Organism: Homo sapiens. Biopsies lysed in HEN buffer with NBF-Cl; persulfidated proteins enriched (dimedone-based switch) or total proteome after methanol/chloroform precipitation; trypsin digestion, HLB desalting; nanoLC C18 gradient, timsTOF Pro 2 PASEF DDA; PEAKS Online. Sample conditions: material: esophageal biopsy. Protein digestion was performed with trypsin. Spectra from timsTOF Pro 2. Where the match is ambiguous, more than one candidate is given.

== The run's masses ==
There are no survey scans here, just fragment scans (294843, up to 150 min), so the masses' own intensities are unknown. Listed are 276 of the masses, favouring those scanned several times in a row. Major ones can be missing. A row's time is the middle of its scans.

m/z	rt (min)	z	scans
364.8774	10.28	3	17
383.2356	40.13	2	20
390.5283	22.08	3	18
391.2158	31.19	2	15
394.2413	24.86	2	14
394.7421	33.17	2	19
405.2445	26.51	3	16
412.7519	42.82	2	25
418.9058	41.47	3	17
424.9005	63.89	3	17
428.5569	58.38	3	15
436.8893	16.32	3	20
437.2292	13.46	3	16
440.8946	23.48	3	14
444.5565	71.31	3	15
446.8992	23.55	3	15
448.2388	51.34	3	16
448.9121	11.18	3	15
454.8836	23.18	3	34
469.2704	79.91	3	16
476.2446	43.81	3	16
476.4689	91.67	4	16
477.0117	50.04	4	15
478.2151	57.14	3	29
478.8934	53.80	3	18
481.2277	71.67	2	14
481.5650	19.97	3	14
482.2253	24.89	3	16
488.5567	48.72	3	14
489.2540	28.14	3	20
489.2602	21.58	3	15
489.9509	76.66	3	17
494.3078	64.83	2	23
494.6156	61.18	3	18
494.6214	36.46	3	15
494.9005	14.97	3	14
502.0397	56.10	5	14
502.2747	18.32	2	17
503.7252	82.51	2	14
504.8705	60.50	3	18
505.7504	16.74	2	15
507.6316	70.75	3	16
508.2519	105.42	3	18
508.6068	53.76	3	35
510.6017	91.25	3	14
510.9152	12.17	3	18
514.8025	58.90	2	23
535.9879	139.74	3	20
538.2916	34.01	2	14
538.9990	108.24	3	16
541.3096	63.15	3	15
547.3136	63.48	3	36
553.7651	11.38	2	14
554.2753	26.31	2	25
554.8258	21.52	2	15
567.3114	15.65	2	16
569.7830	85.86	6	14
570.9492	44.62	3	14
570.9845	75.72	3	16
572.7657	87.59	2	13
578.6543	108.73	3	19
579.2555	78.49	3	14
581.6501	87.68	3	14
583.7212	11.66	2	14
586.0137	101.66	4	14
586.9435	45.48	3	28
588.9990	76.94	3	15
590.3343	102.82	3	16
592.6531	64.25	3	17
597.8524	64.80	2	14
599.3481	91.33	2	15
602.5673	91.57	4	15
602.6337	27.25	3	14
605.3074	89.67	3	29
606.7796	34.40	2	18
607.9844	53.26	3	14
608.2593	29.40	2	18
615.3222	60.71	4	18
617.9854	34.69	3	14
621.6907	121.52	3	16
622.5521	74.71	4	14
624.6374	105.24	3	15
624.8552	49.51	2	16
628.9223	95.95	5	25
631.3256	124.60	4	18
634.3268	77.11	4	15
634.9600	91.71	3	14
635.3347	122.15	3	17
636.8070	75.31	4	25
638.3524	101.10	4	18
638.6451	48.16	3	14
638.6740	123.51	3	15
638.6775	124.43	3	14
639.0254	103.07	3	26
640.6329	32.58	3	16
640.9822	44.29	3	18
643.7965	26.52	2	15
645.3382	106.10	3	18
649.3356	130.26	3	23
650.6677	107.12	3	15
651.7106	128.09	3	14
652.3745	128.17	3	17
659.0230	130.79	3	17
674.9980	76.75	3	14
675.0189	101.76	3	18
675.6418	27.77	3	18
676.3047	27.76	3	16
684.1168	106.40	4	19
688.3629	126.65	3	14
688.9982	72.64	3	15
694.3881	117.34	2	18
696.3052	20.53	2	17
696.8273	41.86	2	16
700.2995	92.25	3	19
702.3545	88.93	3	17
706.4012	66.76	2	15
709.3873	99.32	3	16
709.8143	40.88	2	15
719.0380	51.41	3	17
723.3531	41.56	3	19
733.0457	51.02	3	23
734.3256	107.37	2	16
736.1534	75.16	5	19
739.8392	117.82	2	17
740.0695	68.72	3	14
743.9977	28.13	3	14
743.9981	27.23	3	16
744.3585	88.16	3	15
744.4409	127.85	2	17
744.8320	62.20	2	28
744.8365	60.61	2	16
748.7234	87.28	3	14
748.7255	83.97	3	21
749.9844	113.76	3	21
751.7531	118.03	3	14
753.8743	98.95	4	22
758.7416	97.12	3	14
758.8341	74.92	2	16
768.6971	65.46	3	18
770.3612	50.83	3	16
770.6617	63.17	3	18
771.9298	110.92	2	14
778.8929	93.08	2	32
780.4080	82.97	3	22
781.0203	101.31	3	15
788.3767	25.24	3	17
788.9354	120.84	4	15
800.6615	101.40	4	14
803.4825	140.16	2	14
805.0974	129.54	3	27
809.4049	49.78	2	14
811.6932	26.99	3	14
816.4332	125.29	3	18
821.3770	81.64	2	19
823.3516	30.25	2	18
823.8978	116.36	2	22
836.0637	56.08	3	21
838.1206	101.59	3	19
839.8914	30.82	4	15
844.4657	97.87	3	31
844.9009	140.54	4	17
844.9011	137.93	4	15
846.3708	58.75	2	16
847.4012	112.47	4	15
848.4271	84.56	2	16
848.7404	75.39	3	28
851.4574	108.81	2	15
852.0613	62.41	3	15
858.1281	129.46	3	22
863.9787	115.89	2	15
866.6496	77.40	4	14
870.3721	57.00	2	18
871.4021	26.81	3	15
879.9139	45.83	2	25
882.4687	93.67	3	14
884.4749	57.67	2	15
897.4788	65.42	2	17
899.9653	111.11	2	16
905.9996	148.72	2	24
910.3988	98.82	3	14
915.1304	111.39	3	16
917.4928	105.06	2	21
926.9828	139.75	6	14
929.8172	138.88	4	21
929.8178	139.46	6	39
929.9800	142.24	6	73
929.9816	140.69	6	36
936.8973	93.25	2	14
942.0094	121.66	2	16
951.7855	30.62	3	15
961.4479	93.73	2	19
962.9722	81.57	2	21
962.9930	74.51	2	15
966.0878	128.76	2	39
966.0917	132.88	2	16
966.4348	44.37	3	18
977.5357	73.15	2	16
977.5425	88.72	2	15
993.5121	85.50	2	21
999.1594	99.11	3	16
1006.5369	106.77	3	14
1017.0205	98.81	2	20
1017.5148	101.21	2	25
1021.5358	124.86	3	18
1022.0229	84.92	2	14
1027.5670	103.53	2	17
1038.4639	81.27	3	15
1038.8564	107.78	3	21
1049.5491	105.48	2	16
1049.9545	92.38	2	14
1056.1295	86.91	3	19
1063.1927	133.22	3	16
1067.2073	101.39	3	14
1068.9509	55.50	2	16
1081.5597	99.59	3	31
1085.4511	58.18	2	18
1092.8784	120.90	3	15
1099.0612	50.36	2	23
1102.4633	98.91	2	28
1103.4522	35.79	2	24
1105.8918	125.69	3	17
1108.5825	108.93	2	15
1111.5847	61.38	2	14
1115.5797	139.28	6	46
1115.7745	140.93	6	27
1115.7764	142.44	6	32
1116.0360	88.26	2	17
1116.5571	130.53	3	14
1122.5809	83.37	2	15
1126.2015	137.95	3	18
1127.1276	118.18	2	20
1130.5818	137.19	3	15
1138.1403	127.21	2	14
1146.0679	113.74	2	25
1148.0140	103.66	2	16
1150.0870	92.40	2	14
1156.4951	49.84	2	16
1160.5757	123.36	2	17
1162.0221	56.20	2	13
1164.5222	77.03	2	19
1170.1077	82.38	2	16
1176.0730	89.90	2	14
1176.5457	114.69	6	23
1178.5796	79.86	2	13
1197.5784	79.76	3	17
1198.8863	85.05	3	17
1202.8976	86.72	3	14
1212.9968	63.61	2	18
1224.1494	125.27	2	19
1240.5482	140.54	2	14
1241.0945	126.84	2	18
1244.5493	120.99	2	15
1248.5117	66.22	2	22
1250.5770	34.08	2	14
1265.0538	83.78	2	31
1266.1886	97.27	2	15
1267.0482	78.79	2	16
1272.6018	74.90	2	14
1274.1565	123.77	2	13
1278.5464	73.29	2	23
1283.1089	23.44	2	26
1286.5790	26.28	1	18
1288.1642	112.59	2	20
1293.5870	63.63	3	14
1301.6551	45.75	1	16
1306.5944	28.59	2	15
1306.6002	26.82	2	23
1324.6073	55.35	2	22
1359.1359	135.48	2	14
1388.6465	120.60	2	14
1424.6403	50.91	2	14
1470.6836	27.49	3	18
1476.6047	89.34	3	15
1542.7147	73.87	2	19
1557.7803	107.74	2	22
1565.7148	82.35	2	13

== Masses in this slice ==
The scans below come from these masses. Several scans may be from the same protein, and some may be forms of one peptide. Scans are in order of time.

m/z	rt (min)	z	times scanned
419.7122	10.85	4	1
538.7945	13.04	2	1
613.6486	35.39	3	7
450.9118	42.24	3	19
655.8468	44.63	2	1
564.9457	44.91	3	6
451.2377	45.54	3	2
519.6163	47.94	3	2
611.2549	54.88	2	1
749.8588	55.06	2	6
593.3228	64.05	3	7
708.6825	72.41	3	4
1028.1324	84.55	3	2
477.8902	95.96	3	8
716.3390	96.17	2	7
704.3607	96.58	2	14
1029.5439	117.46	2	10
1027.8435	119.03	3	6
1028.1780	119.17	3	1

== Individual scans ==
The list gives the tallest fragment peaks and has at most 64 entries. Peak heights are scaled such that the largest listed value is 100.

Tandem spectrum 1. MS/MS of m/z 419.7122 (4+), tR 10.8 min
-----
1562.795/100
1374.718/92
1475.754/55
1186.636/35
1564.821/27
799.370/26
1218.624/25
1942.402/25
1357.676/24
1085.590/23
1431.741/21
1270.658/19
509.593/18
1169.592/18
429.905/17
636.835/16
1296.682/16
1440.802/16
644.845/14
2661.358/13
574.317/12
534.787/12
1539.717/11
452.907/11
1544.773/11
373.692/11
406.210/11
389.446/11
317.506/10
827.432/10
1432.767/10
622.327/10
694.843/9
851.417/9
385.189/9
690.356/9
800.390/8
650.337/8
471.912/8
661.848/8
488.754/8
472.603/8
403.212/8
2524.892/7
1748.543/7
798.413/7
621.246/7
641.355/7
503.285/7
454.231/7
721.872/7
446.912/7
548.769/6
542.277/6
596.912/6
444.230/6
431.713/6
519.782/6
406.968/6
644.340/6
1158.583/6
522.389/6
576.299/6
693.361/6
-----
Assignment: [Acetyl]-ASTSTTIRSHSSSRR
ID confidence: 90%
From: Keratin, type II cytoskeletal 6A (KRT6A, P02538) (or a close relative), a common contaminant
Matched peaks: y11^3+ at 429.905, y9-NH3^2+ at 534.787, y11^2+ at 644.340, y7-NH3 at 799.370, y9 at 1085.590, y10 at 1186.636, y11-NH3 at 1270.658, y12-NH3 at 1357.676, y12 at 1374.718, y13 at 1475.754, y14-H2O at 1544.773, y14 at 1562.795

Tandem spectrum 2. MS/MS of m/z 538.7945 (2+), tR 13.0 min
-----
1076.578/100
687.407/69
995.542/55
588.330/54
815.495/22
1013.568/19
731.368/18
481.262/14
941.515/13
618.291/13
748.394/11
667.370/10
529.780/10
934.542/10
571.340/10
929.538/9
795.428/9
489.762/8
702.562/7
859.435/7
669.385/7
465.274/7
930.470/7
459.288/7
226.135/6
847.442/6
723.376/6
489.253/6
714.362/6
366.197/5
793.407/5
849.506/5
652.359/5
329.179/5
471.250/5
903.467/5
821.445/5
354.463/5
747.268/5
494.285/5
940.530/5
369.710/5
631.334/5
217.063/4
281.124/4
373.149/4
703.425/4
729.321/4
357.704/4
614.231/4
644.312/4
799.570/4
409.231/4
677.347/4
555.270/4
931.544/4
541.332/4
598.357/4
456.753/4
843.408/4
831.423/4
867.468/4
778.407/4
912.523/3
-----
Assignment: M[Oxidation]NKVELQAK
ID confidence: 99%
From: Keratin, type II cytoskeletal 6A (KRT6A, P02538) (or a close relative), a common contaminant
Matched peaks: y3-NH3 at 329.179, b6^2+ at 366.197, b3-NH3 at 373.149, y8-NH3^2+ at 456.753, y4 at 459.288, y8^2+ at 465.274, b4 at 489.253, precursor-H2O^2+ at 529.780, y5 at 588.330, b5 at 618.291, y6-H2O at 669.385, y6 at 687.407, b6-NH3 at 714.362, b6 at 731.368, y7 at 815.495, b7 at 859.435, y8-NH3 at 912.523, y8 at 929.538, b8 at 930.470, precursor at 1076.578

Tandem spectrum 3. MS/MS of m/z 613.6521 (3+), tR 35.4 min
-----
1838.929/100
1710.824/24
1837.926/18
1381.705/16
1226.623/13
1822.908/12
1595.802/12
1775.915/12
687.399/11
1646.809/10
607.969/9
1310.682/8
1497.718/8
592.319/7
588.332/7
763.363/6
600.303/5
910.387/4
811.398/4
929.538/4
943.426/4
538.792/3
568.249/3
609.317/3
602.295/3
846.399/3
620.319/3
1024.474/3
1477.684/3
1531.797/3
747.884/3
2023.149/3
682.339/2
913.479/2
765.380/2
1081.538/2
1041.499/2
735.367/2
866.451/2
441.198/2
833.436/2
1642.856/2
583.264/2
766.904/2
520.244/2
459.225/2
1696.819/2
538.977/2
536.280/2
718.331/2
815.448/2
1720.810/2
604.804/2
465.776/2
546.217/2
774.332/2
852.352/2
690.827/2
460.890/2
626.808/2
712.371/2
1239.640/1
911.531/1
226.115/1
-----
Relative to scan 2, this peptide measures about 762.36 Da heavier. Shared peaks include that scan's y5, y6 and y8.
Assignment: KDVDAAYM[Oxidation]NKVELQAK
ID confidence: 99%
From: Keratin, type II cytoskeletal 6A (KRT6A, P02538) (or a close relative), a common contaminant
Matched peaks: b2-H2O at 226.115, b4-NH3 at 441.198, y9^2+ at 538.792, b10-NH3^2+ at 568.249, b6-NH3 at 583.264, y5 at 588.332, b6 at 600.303, precursor-NH3^3+ at 607.969, y10^2+ at 620.319, y6 at 687.399, b12^2+ at 690.827, a7 at 735.367, b7 at 763.363, b14^2+ at 811.398, b8-CH4SO at 846.399, b8 at 910.387, y8-H2O at 911.531, y8 at 929.538, y10 at 1239.640, y11 at 1310.682, y12 at 1381.705, y14-CH4SO at 1531.797, y14 at 1595.802, y15 at 1710.824, precursor at 1838.929

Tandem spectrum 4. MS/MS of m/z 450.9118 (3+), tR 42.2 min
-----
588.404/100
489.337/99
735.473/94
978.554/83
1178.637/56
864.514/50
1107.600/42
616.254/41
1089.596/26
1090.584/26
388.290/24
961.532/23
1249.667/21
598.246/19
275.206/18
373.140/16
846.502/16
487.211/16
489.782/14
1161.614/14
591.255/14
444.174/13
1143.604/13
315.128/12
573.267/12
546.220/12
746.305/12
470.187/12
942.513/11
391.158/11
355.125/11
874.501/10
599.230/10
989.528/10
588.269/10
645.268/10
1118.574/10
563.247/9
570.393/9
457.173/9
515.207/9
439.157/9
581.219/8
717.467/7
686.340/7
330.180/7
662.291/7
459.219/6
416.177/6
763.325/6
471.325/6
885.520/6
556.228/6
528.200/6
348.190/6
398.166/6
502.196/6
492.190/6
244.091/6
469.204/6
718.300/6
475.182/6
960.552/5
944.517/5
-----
Assignment: TAAENEFVTLKK
ID confidence: 99%
From: Keratin, type II cytoskeletal 6A (KRT6A, P02538) (or a close relative), a common contaminant
Matched peaks: int(EN) at 244.091, y2 at 275.206, int(AEN) at 315.128, int(FVT-H2O) at 330.180, int(FVT) at 348.190, y3 at 388.290, int(NEF) at 391.158, a5 at 459.219, b5-H2O at 469.204, b5-NH3 at 470.187, y4-H2O at 471.325, b5 at 487.211, y4 at 489.337, y8^2+ at 489.782, y5-H2O at 570.393, y5 at 588.404, b6-H2O at 598.246, b6-NH3 at 599.230, b6 at 616.254, y6-H2O at 717.467, y6 at 735.473, b7 at 763.325, y7-H2O at 846.502, y7 at 864.514, y8-H2O at 960.552, y8-NH3 at 961.532, y8 at 978.554, y9-H2O at 1089.596, y9 at 1107.600, y10-NH3 at 1161.614, y10 at 1178.637, y11 at 1249.667

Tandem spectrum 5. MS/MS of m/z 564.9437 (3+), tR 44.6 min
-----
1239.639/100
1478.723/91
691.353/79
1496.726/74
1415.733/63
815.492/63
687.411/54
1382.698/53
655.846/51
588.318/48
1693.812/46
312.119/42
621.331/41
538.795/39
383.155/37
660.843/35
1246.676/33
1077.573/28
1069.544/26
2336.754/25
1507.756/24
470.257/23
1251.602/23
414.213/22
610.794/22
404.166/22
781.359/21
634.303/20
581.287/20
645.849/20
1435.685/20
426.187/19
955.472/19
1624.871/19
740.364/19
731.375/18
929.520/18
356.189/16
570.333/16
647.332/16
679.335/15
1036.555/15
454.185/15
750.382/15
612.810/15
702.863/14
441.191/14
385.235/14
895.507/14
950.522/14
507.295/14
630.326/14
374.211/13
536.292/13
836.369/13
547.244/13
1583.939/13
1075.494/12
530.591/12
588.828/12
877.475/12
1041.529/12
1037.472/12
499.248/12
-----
Assignment: D[Dehydrated]VDAAYM[Oxidation]NKVELQAK
ID confidence: 50%
Lower-ranked matches: DVD[Dehydrated]AAYM[Oxidation]NKVELQAK (prob. 40%)
The fragments leave the site open.
From: Keratin, type II cytoskeletal 6A (KRT6A, P02538) (or a close relative), a common contaminant
Matched peaks, taking the likeliest candidate: b3 at 312.119, b4 at 383.155, b5 at 454.185, int(VELQ) at 470.257, y9^2+ at 538.795, y5-H2O at 570.333, y11-NH3^2+ at 647.332, y11^2+ at 655.846, y6 at 687.411, y12^2+ at 691.353, y13-NH3^2+ at 740.364, y7 at 815.492, y10 at 1239.639, y11-CH4SO at 1246.676, y13-H2O at 1478.723, y13 at 1496.726

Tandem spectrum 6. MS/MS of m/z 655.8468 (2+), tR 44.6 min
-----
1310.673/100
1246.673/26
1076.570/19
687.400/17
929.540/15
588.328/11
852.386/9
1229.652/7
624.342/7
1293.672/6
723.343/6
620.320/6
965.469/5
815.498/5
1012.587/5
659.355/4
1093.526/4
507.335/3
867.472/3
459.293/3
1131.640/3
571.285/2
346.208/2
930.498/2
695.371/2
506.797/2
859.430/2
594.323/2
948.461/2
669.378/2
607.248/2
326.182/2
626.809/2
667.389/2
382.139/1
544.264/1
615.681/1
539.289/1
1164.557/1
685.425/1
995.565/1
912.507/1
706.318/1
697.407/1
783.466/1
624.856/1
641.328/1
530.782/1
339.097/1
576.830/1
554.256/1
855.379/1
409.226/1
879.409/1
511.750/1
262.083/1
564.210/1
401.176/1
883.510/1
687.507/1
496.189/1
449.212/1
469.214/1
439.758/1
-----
Compared with scan 2, this peptide measures about 234.10 Da heavier. The peaks in common include that scan's y4, y5, y6, y7 and y8. Moved by the same mass: that scan's b4 to 723.343 (b6 here), b5 to 852.386 (b7 here), b6 to 965.469 (b8 here), b7 to 1093.526 (b9 here), b8 to 1164.557 (b10 here).
Assignment: AYM[Oxidation]NKVELQAK
ID confidence: 99%
From: Keratin, type II cytoskeletal 6A (KRT6A, P02538) (or a close relative), a common contaminant
Matched peaks: y3 at 346.208, b3 at 382.139, y4 at 459.293, b4 at 496.189, y5 at 588.328, b5-NH3 at 607.248, y10^2+ at 620.320, y6-H2O at 669.378, y6 at 687.400, b6-NH3 at 706.318, b6 at 723.343, y7 at 815.498, b7 at 852.386, y8-NH3 at 912.507, y8 at 929.540, b8-NH3 at 948.461, b8 at 965.469, y9 at 1076.570, b9 at 1093.526, b10 at 1164.557, precursor at 1310.673

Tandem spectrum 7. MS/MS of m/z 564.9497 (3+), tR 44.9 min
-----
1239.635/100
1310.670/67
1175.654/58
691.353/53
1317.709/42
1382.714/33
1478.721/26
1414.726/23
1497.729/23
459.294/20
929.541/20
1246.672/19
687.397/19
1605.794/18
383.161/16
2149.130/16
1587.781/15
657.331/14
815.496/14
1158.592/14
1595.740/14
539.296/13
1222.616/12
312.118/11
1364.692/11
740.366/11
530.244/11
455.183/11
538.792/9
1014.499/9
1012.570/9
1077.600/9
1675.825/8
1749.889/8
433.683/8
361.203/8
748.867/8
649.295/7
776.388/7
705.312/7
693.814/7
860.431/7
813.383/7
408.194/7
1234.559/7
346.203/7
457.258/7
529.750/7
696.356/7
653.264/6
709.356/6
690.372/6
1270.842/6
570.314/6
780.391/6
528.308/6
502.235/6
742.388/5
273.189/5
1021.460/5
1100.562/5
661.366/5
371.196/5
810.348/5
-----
Compared with scan 3, this peptide measures about 146.11 Da lighter. The peaks in common include scan 3's y6, y8, y9^2+, y10 and y11.
Assignment: D[Dehydrated]VDAAYM[Oxidation]NKVELQAK
ID confidence: 75%
Lower-ranked matches: DVD[Dehydrated]AAYM[Oxidation]NKVELQAK (prob. 10%)
The fragments leave the site open.
From: Keratin, type II cytoskeletal 6A (KRT6A, P02538) (or a close relative), a common contaminant
Matched peaks, taking the likeliest candidate: b3 at 312.118, y3 at 346.203, b4 at 383.161, y4 at 459.294, y9^2+ at 538.792, y9^2+ isotope at 539.296, y5-H2O at 570.314, y6 at 687.397, y12^2+ at 691.353, y13-NH3^2+ at 740.366, y13^2+ at 748.867, y7 at 815.496, y8 at 929.541, y9-CH4SO at 1012.570, y10-NH3 at 1222.616, b11 at 1234.559, y10 at 1239.635, y11-CH4SO at 1246.672, y11 at 1310.670, y12-CH4SO at 1317.709, y12-NH3 at 1364.692, y13-H2O at 1478.721

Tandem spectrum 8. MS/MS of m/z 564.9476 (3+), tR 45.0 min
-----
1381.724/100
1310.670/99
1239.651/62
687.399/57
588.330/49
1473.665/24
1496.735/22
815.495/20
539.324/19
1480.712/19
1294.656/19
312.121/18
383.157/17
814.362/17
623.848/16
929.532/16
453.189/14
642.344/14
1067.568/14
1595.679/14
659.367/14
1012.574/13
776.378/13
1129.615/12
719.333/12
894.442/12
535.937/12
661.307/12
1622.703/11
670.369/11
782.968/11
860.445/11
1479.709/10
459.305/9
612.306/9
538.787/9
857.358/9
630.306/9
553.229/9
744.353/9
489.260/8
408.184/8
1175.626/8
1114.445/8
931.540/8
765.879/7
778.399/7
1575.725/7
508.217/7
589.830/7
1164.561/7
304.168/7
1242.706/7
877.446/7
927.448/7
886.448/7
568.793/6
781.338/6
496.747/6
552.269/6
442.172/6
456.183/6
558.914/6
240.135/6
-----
Compared with scan 3, the neutral mass is about 146.11 Da lighter. Shared peaks include scan 3's y5, y6, y8, y9^2+, y10, y11 and y12.
Assignment: D[Dehydrated]VDAAYM[Oxidation]NKVELQAK
ID confidence: 55%
Lower-ranked matches: DVD[Dehydrated]AAYM[Oxidation]NKVELQAK (prob. 35%)
The fragments leave the site open.
From: Keratin, type II cytoskeletal 6A (KRT6A, P02538) (or a close relative), a common contaminant
Matched peaks, taking the likeliest candidate: b3 at 312.121, b4 at 383.157, y9^2+ at 538.787, y5 at 588.330, y6-NH3 at 670.369, y6 at 687.399, y7 at 815.495, y8 at 929.532, y9-CH4SO at 1012.574, y10 at 1239.651, y11 at 1310.670, y12 at 1381.724, y13-NH3 at 1479.709, y13 at 1496.735

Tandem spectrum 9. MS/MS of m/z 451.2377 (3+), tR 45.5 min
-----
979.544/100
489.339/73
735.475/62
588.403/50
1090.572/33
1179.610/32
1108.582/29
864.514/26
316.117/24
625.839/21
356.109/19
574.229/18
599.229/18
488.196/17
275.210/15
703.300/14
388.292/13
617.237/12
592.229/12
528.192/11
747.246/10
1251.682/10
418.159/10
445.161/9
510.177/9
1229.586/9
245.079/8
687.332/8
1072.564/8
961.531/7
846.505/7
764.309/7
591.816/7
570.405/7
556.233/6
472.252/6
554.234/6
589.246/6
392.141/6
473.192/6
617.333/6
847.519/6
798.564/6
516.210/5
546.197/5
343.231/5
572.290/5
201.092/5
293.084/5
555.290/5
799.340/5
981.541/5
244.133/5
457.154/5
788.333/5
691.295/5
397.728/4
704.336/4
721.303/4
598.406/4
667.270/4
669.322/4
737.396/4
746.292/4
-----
Against scan 4, the neutral mass is about 0.98 Da heavier. Recurring here: scan 4's y2, y3, y4, y5, y6 and y7. Moved by the same mass: that scan's b5 to 488.196, b6 to 617.237, b7 to 764.309, y8 to 979.544, y9 to 1108.582.
Assignment: TAAEN[Deamidated]EFVTLKK
ID confidence: 99%
From: Keratin, type II cytoskeletal 6A (KRT6A, P02538) (or a close relative), a common contaminant
Matched peaks: b3 at 244.133, y2 at 275.210, int(TLK) at 343.231, y3 at 388.292, b5 at 488.196, y4 at 489.339, y5-H2O at 570.405, y5 at 588.403, a6 at 589.246, b6-H2O at 599.229, b6 at 617.237, y11-NH3^2+ at 617.333, y11^2+ at 625.839, y6 at 735.475, b7-H2O at 746.292, b7 at 764.309, y7-H2O at 846.505, y7 at 864.514, y8-H2O at 961.531, y8 at 979.544, y9-H2O at 1090.572, y9 at 1108.582, y10 at 1179.610

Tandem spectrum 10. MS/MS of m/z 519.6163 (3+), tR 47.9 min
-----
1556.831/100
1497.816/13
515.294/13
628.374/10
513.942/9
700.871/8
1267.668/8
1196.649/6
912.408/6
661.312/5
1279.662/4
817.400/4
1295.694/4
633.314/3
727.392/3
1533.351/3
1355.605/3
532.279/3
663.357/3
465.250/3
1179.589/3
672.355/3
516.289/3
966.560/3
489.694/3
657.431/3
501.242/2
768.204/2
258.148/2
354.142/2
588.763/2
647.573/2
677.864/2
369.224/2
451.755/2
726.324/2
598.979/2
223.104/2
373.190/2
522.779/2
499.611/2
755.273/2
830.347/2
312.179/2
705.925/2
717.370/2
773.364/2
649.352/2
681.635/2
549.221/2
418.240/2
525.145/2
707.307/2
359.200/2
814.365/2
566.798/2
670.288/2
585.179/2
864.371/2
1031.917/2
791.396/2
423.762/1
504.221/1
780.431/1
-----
Assignment: RGFSANS[Dehydrated]ARLPGVSR
ID confidence: 75%
Lower-ranked matches: RGFS[Dehydrated]ANSARLPGVSR (prob. 10%)
The fragments leave the site open.
From: Keratin, type II cytoskeletal 6A (KRT6A, P02538) (or a close relative), a common contaminant
Matched peaks, taking the likeliest candidate: y5^2+ at 258.148, y4 at 418.240, precursor-NH3^3+ at 513.942, y5 at 515.294, y6 at 628.374, b6 at 633.314, y13-H2O^2+ at 663.357, y13^2+ at 672.355, y14^2+ at 700.871, b8 at 773.364, b12-NH3 at 1179.589, b12 at 1196.649, b13 at 1295.694, precursor at 1556.831

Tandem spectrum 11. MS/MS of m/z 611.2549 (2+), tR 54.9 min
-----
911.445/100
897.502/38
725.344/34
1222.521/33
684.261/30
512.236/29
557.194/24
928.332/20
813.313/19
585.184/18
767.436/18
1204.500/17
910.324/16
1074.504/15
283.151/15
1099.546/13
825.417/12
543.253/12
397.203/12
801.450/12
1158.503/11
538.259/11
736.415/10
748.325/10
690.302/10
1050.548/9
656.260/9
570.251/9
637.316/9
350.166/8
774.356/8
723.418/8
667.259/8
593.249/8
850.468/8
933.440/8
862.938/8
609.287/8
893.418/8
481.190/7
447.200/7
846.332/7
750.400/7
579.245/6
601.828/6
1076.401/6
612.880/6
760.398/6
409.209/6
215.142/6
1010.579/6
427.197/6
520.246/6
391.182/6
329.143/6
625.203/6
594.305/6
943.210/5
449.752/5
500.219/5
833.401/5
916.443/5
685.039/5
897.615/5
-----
Assignment: GM[Oxidation]QDLVEDFK, carrying an aluminium ion in place of three protons (+23.958 Da) at an undetermined site
ID confidence: 90%
From: Keratin, type II cytoskeletal 6A (KRT6A, P02538) (or a close relative), a common contaminant
Matched peaks: y3 at 409.209, y8-H2O^2+ at 500.219, y4-H2O at 520.246, y4 at 538.259, a5 at 557.194, b5 at 585.184, y5 at 637.316, b6 at 684.261, y6 at 750.400, b7 at 813.313, b8-H2O at 910.324, b8 at 928.332

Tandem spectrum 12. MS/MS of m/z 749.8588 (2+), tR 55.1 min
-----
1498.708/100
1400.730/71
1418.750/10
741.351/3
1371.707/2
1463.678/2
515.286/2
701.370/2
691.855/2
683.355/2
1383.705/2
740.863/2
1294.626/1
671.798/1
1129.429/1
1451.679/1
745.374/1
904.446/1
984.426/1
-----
Assignment: GFSANS[Phospho]ARLPGVSR
ID confidence: 30%
Lower-ranked matches: GFS[Phospho]ANSARLPGVSR (prob. 25%)
The fragments leave the site open.
From: Keratin, type II cytoskeletal 6A (KRT6A, P02538) (or a close relative), a common contaminant, if the peptide is right
Matched peaks, taking the likeliest candidate: y5 at 515.286, precursor-H2O^2+ at 740.863, precursor-NH3^2+ at 741.351, b9 at 984.426, y12 at 1294.626, precursor at 1498.708

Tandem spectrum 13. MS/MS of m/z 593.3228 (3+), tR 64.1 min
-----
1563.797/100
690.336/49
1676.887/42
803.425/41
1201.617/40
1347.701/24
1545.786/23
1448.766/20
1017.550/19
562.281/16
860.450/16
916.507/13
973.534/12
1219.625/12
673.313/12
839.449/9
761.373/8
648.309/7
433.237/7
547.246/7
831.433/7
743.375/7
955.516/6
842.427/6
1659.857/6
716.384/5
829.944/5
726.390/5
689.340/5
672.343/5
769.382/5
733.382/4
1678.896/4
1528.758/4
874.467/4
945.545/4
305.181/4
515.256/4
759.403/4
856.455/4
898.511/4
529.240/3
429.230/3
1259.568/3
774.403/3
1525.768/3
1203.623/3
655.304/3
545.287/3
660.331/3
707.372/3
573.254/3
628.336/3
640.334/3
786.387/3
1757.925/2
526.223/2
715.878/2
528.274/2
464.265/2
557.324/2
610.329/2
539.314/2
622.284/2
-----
Assignment: unknown

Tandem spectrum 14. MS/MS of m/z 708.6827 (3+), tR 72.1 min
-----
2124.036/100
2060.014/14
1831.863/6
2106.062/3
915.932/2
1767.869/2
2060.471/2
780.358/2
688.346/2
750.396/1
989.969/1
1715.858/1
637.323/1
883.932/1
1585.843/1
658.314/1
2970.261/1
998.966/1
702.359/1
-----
Relative to scan 11, the neutral mass is about 902.53 Da heavier. Shared peaks include that scan's y5 and y6. Moved by the same mass: that scan's b7 to 1715.858 (b15 here).
Assignment: GRLDSELRGM[Oxidation]QDLVEDFK
ID confidence: 90%
From: Keratin, type II cytoskeletal 6A (KRT6A, P02538) (or a close relative), a common contaminant
Matched peaks: y5 at 637.323, b6 at 658.314, y6 at 750.396, b16^2+ at 915.932, b15 at 1715.858, precursor at 2124.036

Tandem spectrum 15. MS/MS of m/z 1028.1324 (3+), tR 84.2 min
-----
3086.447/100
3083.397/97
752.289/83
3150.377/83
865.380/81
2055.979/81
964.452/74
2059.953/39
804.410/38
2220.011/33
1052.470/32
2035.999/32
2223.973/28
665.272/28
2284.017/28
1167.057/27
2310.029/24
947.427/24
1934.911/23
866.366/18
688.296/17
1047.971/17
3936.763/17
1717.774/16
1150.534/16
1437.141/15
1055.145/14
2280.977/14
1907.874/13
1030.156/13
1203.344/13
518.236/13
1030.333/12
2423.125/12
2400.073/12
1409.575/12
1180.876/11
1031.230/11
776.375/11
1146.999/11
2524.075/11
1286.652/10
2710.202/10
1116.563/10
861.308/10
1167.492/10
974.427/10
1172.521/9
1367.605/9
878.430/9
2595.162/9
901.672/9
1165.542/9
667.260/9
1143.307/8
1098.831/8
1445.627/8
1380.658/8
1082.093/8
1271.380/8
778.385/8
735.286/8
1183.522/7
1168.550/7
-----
Assignment: ALYDAELSQMQTHISDT[Formyl]SVVLSM[Oxidation]DNNR
ID confidence: 10%
Lower-ranked matches: ALYDAELSQMQTHIS[Formyl]DTSVVLSM[Oxidation]DNNR (prob. 10%); ALYDAELSQMQT[Formyl]HISDTSVVLSM[Oxidation]DNNR (prob. 10%); ALYDAELS[Formyl]QMQTHISDTSVVLSM[Oxidation]DNNR (prob. 5%)
The fragments leave the site open.
From: Keratin, type II cytoskeletal 6A (KRT6A, P02538) (or a close relative), a common contaminant, if the peptide is right
Matched peaks, taking the likeliest candidate: y4 at 518.236, y5 at 665.272, y6-CH4SO at 688.296, y6-NH3 at 735.286, y6 at 752.289, b7 at 776.375, y7 at 865.380, y8-NH3 at 947.427, y8 at 964.452, y10 at 1150.534, b26-H2O^2+ at 1445.627, y19 at 2220.011

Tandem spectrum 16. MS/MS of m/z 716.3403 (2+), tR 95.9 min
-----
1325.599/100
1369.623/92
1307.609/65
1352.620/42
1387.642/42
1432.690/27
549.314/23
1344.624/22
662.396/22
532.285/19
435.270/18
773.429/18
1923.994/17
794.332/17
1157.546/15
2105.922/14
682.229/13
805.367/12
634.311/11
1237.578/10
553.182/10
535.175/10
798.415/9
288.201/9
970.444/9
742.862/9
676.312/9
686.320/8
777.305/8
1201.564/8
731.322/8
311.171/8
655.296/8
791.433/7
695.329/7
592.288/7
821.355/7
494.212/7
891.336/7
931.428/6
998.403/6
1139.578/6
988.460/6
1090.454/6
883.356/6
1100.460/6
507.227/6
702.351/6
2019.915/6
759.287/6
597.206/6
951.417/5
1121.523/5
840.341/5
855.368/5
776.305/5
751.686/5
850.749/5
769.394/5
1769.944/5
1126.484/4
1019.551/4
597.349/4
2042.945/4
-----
Assignment: ADTLTDEINFLR plus an aluminium ion in place of three protons (+23.958 Da), site not determined
ID confidence: 40%
From: Keratin, type II cytoskeletal 6A (KRT6A, P02538) (or a close relative), a common contaminant, if the peptide is right
Matched peaks: y2 at 288.201, y3 at 435.270, y8-H2O^2+ at 507.227, y4-NH3 at 532.285, y4 at 549.314, y5 at 662.396, y6-H2O at 773.429, y6 at 791.433, a8 at 855.368, b8 at 883.356

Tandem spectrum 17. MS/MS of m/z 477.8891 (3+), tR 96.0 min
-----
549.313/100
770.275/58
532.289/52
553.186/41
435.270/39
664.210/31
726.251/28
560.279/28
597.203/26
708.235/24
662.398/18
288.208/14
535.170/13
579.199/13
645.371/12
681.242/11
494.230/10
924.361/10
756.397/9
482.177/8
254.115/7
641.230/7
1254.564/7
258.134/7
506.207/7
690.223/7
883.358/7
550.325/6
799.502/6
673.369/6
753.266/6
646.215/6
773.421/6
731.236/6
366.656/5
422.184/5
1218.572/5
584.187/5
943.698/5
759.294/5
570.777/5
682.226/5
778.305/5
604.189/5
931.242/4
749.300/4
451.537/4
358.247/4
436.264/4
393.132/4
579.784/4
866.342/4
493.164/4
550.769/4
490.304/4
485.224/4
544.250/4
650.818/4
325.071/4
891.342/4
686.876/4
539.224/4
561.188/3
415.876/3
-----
Assignment: ADTLTDEINFLR, carrying an aluminium ion in place of three protons (+23.958 Da) at an undetermined site
ID confidence: 40%
From: Keratin, type II cytoskeletal 6A (KRT6A, P02538) (or a close relative), a common contaminant, if the peptide is right
Matched peaks: y3 at 435.270, y4-NH3 at 532.289, y4 at 549.313, b6 at 641.230, y5-NH3 at 645.371, y5 at 662.398, b7 at 770.275, y6-H2O at 773.421, b8 at 883.358

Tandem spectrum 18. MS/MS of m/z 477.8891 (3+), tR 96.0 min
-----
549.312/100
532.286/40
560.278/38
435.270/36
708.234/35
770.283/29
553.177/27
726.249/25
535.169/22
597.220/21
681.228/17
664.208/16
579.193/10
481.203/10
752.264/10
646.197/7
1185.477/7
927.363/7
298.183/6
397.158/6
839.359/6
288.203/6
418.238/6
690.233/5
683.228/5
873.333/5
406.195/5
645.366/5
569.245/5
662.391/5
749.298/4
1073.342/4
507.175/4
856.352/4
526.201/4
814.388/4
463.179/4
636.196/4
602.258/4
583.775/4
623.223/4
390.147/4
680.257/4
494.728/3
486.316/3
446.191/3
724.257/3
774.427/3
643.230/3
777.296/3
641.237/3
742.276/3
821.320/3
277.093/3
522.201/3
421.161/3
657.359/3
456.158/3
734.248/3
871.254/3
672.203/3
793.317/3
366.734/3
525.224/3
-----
Assignment: ADTLTDEINFLR plus an aluminium ion in place of three protons (+23.958 Da), site not determined
ID confidence: 90%
From: Keratin, type II cytoskeletal 6A (KRT6A, P02538) (or a close relative), a common contaminant
Matched peaks: y2 at 288.203, y3-NH3 at 418.238, y3 at 435.270, b5 at 526.201, y4-NH3 at 532.286, y4 at 549.312, b6-H2O at 623.223, b6 at 641.237, y5-NH3 at 645.366, y5 at 662.391, a7 at 742.276, b7-H2O at 752.264, b7 at 770.283, y6-NH3 at 774.427

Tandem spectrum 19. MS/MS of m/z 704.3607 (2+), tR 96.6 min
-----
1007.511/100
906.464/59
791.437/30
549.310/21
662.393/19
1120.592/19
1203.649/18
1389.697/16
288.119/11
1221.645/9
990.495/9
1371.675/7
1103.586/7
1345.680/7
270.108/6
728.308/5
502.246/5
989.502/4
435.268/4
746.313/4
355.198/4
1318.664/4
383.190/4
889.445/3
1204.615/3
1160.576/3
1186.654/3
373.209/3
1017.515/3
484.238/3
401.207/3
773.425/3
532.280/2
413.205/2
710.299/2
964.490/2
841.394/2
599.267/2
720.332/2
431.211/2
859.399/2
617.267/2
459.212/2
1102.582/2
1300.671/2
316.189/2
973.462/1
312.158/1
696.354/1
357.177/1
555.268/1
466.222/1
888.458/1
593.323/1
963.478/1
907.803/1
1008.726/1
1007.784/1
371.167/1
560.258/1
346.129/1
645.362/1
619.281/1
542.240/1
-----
Relative to scan 18, the neutral mass is about 23.94 Da lighter. Recurring here: that scan's y3, y4 and y5.
Assignment: ADTLTDEINFLR
ID confidence: 99%
From: Keratin, type II cytoskeletal 6A (KRT6A, P02538) (or a close relative), a common contaminant
Matched peaks: b3-H2O at 270.108, b3 at 288.119, int(EIN) at 357.177, b4-H2O at 383.190, int(DTLT) at 431.211, y3 at 435.268, b5-H2O at 484.238, b5 at 502.246, y4-NH3 at 532.280, y4 at 549.310, b6-H2O at 599.267, b6 at 617.267, y5-NH3 at 645.362, y5 at 662.393, b7-H2O at 728.308, b7 at 746.313, y6-H2O at 773.425, y6 at 791.437, b8-H2O at 841.394, b8 at 859.399, y7-H2O at 888.458, y7-NH3 at 889.445, y7 at 906.464, y8-H2O at 989.502, y8-NH3 at 990.495, y8 at 1007.511, y9-H2O at 1102.582, y9 at 1120.592, y10-NH3 at 1204.615, y10 at 1221.645, y11-H2O at 1318.664

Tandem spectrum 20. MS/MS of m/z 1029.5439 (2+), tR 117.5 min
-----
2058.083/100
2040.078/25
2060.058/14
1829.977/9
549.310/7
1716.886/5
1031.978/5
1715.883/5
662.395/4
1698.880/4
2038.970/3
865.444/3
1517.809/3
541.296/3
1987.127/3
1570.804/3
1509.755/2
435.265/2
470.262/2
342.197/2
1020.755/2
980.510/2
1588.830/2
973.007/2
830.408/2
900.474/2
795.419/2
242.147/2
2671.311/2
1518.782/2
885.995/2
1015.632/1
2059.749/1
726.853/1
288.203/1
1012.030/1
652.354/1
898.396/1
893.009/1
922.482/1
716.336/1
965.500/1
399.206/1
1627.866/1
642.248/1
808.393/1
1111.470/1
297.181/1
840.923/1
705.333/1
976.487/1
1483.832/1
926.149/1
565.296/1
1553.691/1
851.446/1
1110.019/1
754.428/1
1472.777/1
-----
Assignment: VELQAKAD[Dehydrated]TLTDEINFLR
ID confidence: 10%
Lower-ranked matches: VELQAKADT[Dehydrated]LTDEINFLR (prob. 10%); VELQAKADTLT[Dehydrated]DEINFLR (prob. 10%); VELQAKADTLTD[Dehydrated]EINFLR (prob. 5%)
The fragments leave the site open.
From: Keratin, type II cytoskeletal 6A (KRT6A, P02538) (or a close relative), a common contaminant, if the peptide is right
Matched peaks, taking the likeliest candidate: y2 at 288.203, b3 at 342.197, y3 at 435.265, b4 at 470.262, b5 at 541.296, y4 at 549.310, b6-NH3 at 652.354, y5 at 662.395, b14 at 1509.755, y13 at 1517.809, y14-H2O at 1570.804, y14 at 1588.830, y15-H2O at 1698.880, y15 at 1716.886, y16 at 1829.977, precursor at 2058.083

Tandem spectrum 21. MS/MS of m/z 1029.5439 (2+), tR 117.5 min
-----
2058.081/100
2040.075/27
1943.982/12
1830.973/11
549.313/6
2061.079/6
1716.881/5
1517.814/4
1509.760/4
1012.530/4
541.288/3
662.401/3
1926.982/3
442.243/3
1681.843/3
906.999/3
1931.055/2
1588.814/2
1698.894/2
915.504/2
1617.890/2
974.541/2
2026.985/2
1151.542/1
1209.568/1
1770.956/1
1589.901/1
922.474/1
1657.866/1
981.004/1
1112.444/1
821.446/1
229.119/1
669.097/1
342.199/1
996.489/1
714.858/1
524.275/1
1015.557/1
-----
Assignment: VELQAKAD[Dehydrated]TLTDEINFLR
ID confidence: 10%
Lower-ranked matches: VELQAKADT[Dehydrated]LTDEINFLR (prob. 10%); VELQAKADTLT[Dehydrated]DEINFLR (prob. 10%); VELQAKADTLTD[Dehydrated]EINFLR (prob. 5%)
The fragments leave the site open.
From: Keratin, type II cytoskeletal 6A (KRT6A, P02538) (or a close relative), a common contaminant, if the peptide is right
Matched peaks, taking the likeliest candidate: b2 at 229.119, b3 at 342.199, b5-NH3 at 524.275, b5 at 541.288, y4 at 549.313, y5 at 662.401, y16^2+ at 915.504, b14 at 1509.760, y13 at 1517.814, y14 at 1588.814, y15-H2O at 1698.894, y15 at 1716.881, precursor at 2058.081

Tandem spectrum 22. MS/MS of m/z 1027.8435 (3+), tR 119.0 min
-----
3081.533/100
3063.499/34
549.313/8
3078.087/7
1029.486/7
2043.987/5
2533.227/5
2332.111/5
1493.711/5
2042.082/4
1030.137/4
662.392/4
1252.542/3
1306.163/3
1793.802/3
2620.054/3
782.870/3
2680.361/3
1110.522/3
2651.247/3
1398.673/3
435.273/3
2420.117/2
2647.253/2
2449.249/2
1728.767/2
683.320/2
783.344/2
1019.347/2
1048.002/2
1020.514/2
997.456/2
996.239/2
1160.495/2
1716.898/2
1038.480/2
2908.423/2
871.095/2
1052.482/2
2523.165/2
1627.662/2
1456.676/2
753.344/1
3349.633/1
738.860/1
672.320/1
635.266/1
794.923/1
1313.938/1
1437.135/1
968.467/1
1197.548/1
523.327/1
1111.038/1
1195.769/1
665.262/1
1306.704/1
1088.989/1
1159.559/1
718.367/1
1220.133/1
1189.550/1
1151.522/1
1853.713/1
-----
Assignment: DVDAAYM[Oxidation]NKVELQAKAD[Dehydrated]TLTDEINFLR
ID confidence: 10%
Lower-ranked matches: DVDAAYM[Oxidation]NKVELQAKADT[Dehydrated]LTDEINFLR (prob. 10%); DVDAAYM[Oxidation]NKVELQAKADTLT[Dehydrated]DEINFLR (prob. 10%); DVDAAYM[Oxidation]NKVELQAKADTLTD[Dehydrated]EINFLR (prob. 5%)
The fragments leave the site open.
From: Keratin, type II cytoskeletal 6A (KRT6A, P02538) (or a close relative), a common contaminant, if the peptide is right
Matched peaks, taking the likeliest candidate: y3 at 435.273, y4 at 549.313, b6 at 635.266, y5 at 662.392, b12^2+ at 683.320, b14^2+ at 782.870, y14^2+ at 794.923, b19-NH3^2+ at 1029.486, b11 at 1252.542, b13 at 1493.711, y15 at 1716.898, b22 at 2420.117, b23 at 2533.227, b24 at 2647.253, precursor at 3081.533

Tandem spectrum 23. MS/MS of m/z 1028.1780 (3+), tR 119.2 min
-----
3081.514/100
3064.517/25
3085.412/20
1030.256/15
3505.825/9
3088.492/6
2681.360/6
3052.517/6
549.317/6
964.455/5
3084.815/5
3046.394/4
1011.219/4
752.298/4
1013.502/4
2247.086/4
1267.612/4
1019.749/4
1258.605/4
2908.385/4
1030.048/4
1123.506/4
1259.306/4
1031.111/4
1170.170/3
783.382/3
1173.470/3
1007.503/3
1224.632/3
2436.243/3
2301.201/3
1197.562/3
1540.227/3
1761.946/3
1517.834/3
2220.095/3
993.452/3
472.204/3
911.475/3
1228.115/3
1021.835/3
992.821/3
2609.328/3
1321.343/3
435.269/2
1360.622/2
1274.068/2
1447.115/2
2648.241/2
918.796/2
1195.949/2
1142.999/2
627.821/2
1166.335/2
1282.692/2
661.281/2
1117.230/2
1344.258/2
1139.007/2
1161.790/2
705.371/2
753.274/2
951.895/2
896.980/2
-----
Assignment: DVDAAYM[Oxidation]NKVELQ[Ammonia-loss]AKADTLTDEINFLR
ID confidence: 35%
From: Keratin, type II cytoskeletal 6A (KRT6A, P02538) (or a close relative), a common contaminant, if the peptide is right
Matched peaks: y3 at 435.269, b5 at 472.204, y4 at 549.317, y8 at 1007.503, y18^2+ at 1030.048, b10 at 1123.506, y21^2+ at 1224.632, b23-H2O^2+ at 1258.605, b23^2+ at 1267.612, y20 at 2301.201, b24 at 2648.241, b26 at 2908.385

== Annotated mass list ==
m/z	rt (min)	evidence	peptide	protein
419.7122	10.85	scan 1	[Acetyl]-ASTSTTIRSHSSSRR	KRT6A (or a close relative), a contaminant
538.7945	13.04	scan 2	M[Oxidation]NKVELQAK	KRT6A (or a close relative), a contaminant
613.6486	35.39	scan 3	KDVDAAYM[Oxidation]NKVELQAK	KRT6A (or a close relative), a contaminant
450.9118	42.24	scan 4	TAAENEFVTLKK	KRT6A (or a close relative), a contaminant
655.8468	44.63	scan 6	AYM[Oxidation]NKVELQAK	KRT6A (or a close relative), a contaminant
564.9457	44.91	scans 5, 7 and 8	D[Dehydrated]VDAAYM[Oxidation]NKVELQAK (site uncertain)	KRT6A (or a close relative), a contaminant
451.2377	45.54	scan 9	TAAEN[Deamidated]EFVTLKK	KRT6A (or a close relative), a contaminant
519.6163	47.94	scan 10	RGFSANS[Dehydrated]ARLPGVSR (site uncertain)	KRT6A (or a close relative), a contaminant
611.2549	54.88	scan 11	GM[Oxidation]QDLVEDFK and an aluminium ion in place of three protons (+23.958 Da), position not fixed by the fragments	KRT6A (or a close relative), a contaminant
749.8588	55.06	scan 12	GFSANS[Phospho]ARLPGVSR (only a guess)	KRT6A (or a close relative), a contaminant, if the peptide is right
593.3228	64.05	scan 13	unknown	-
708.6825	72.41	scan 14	GRLDSELRGM[Oxidation]QDLVEDFK	KRT6A (or a close relative), a contaminant
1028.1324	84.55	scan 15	ALYDAELSQMQTHISDT[Formyl]SVVLSM[Oxidation]DNNR (only a guess)	KRT6A (or a close relative), a contaminant, if the peptide is right
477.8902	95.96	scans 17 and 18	ADTLTDEINFLR with an aluminium ion in place of three protons (+23.958 Da); the site is not settled	KRT6A (or a close relative), a contaminant
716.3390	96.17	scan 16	ADTLTDEINFLR with an aluminium ion in place of three protons (+23.958 Da); the site is not settled (only a guess)	KRT6A (or a close relative), a contaminant, if the peptide is right
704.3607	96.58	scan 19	ADTLTDEINFLR	KRT6A (or a close relative), a contaminant
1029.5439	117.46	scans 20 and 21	VELQAKAD[Dehydrated]TLTDEINFLR (only a guess)	KRT6A (or a close relative), a contaminant, if the peptide is right
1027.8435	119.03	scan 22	DVDAAYM[Oxidation]NKVELQAKAD[Dehydrated]TLTDEINFLR (only a guess)	KRT6A (or a close relative), a contaminant, if the peptide is right
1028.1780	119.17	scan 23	DVDAAYM[Oxidation]NKVELQ[Ammonia-loss]AKADTLTDEINFLR (only a guess)	KRT6A (or a close relative), a contaminant, if the peptide is right

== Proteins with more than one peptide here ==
- Scans 1, 2, 3, 4, 5, 6, 7, 8, 9, 10, 11, 14, 18 and 19: 10 peptides of Keratin, type II cytoskeletal 6A (KRT6A, P02538), a common contaminant. These scans cover residues 2-30, 233-250 and 261-299 of its 564 residues. 8 of the peptides could also come from a close relative. Scans 12, 15, 16, 17, 20, 21, 22 and 23 may belong here too.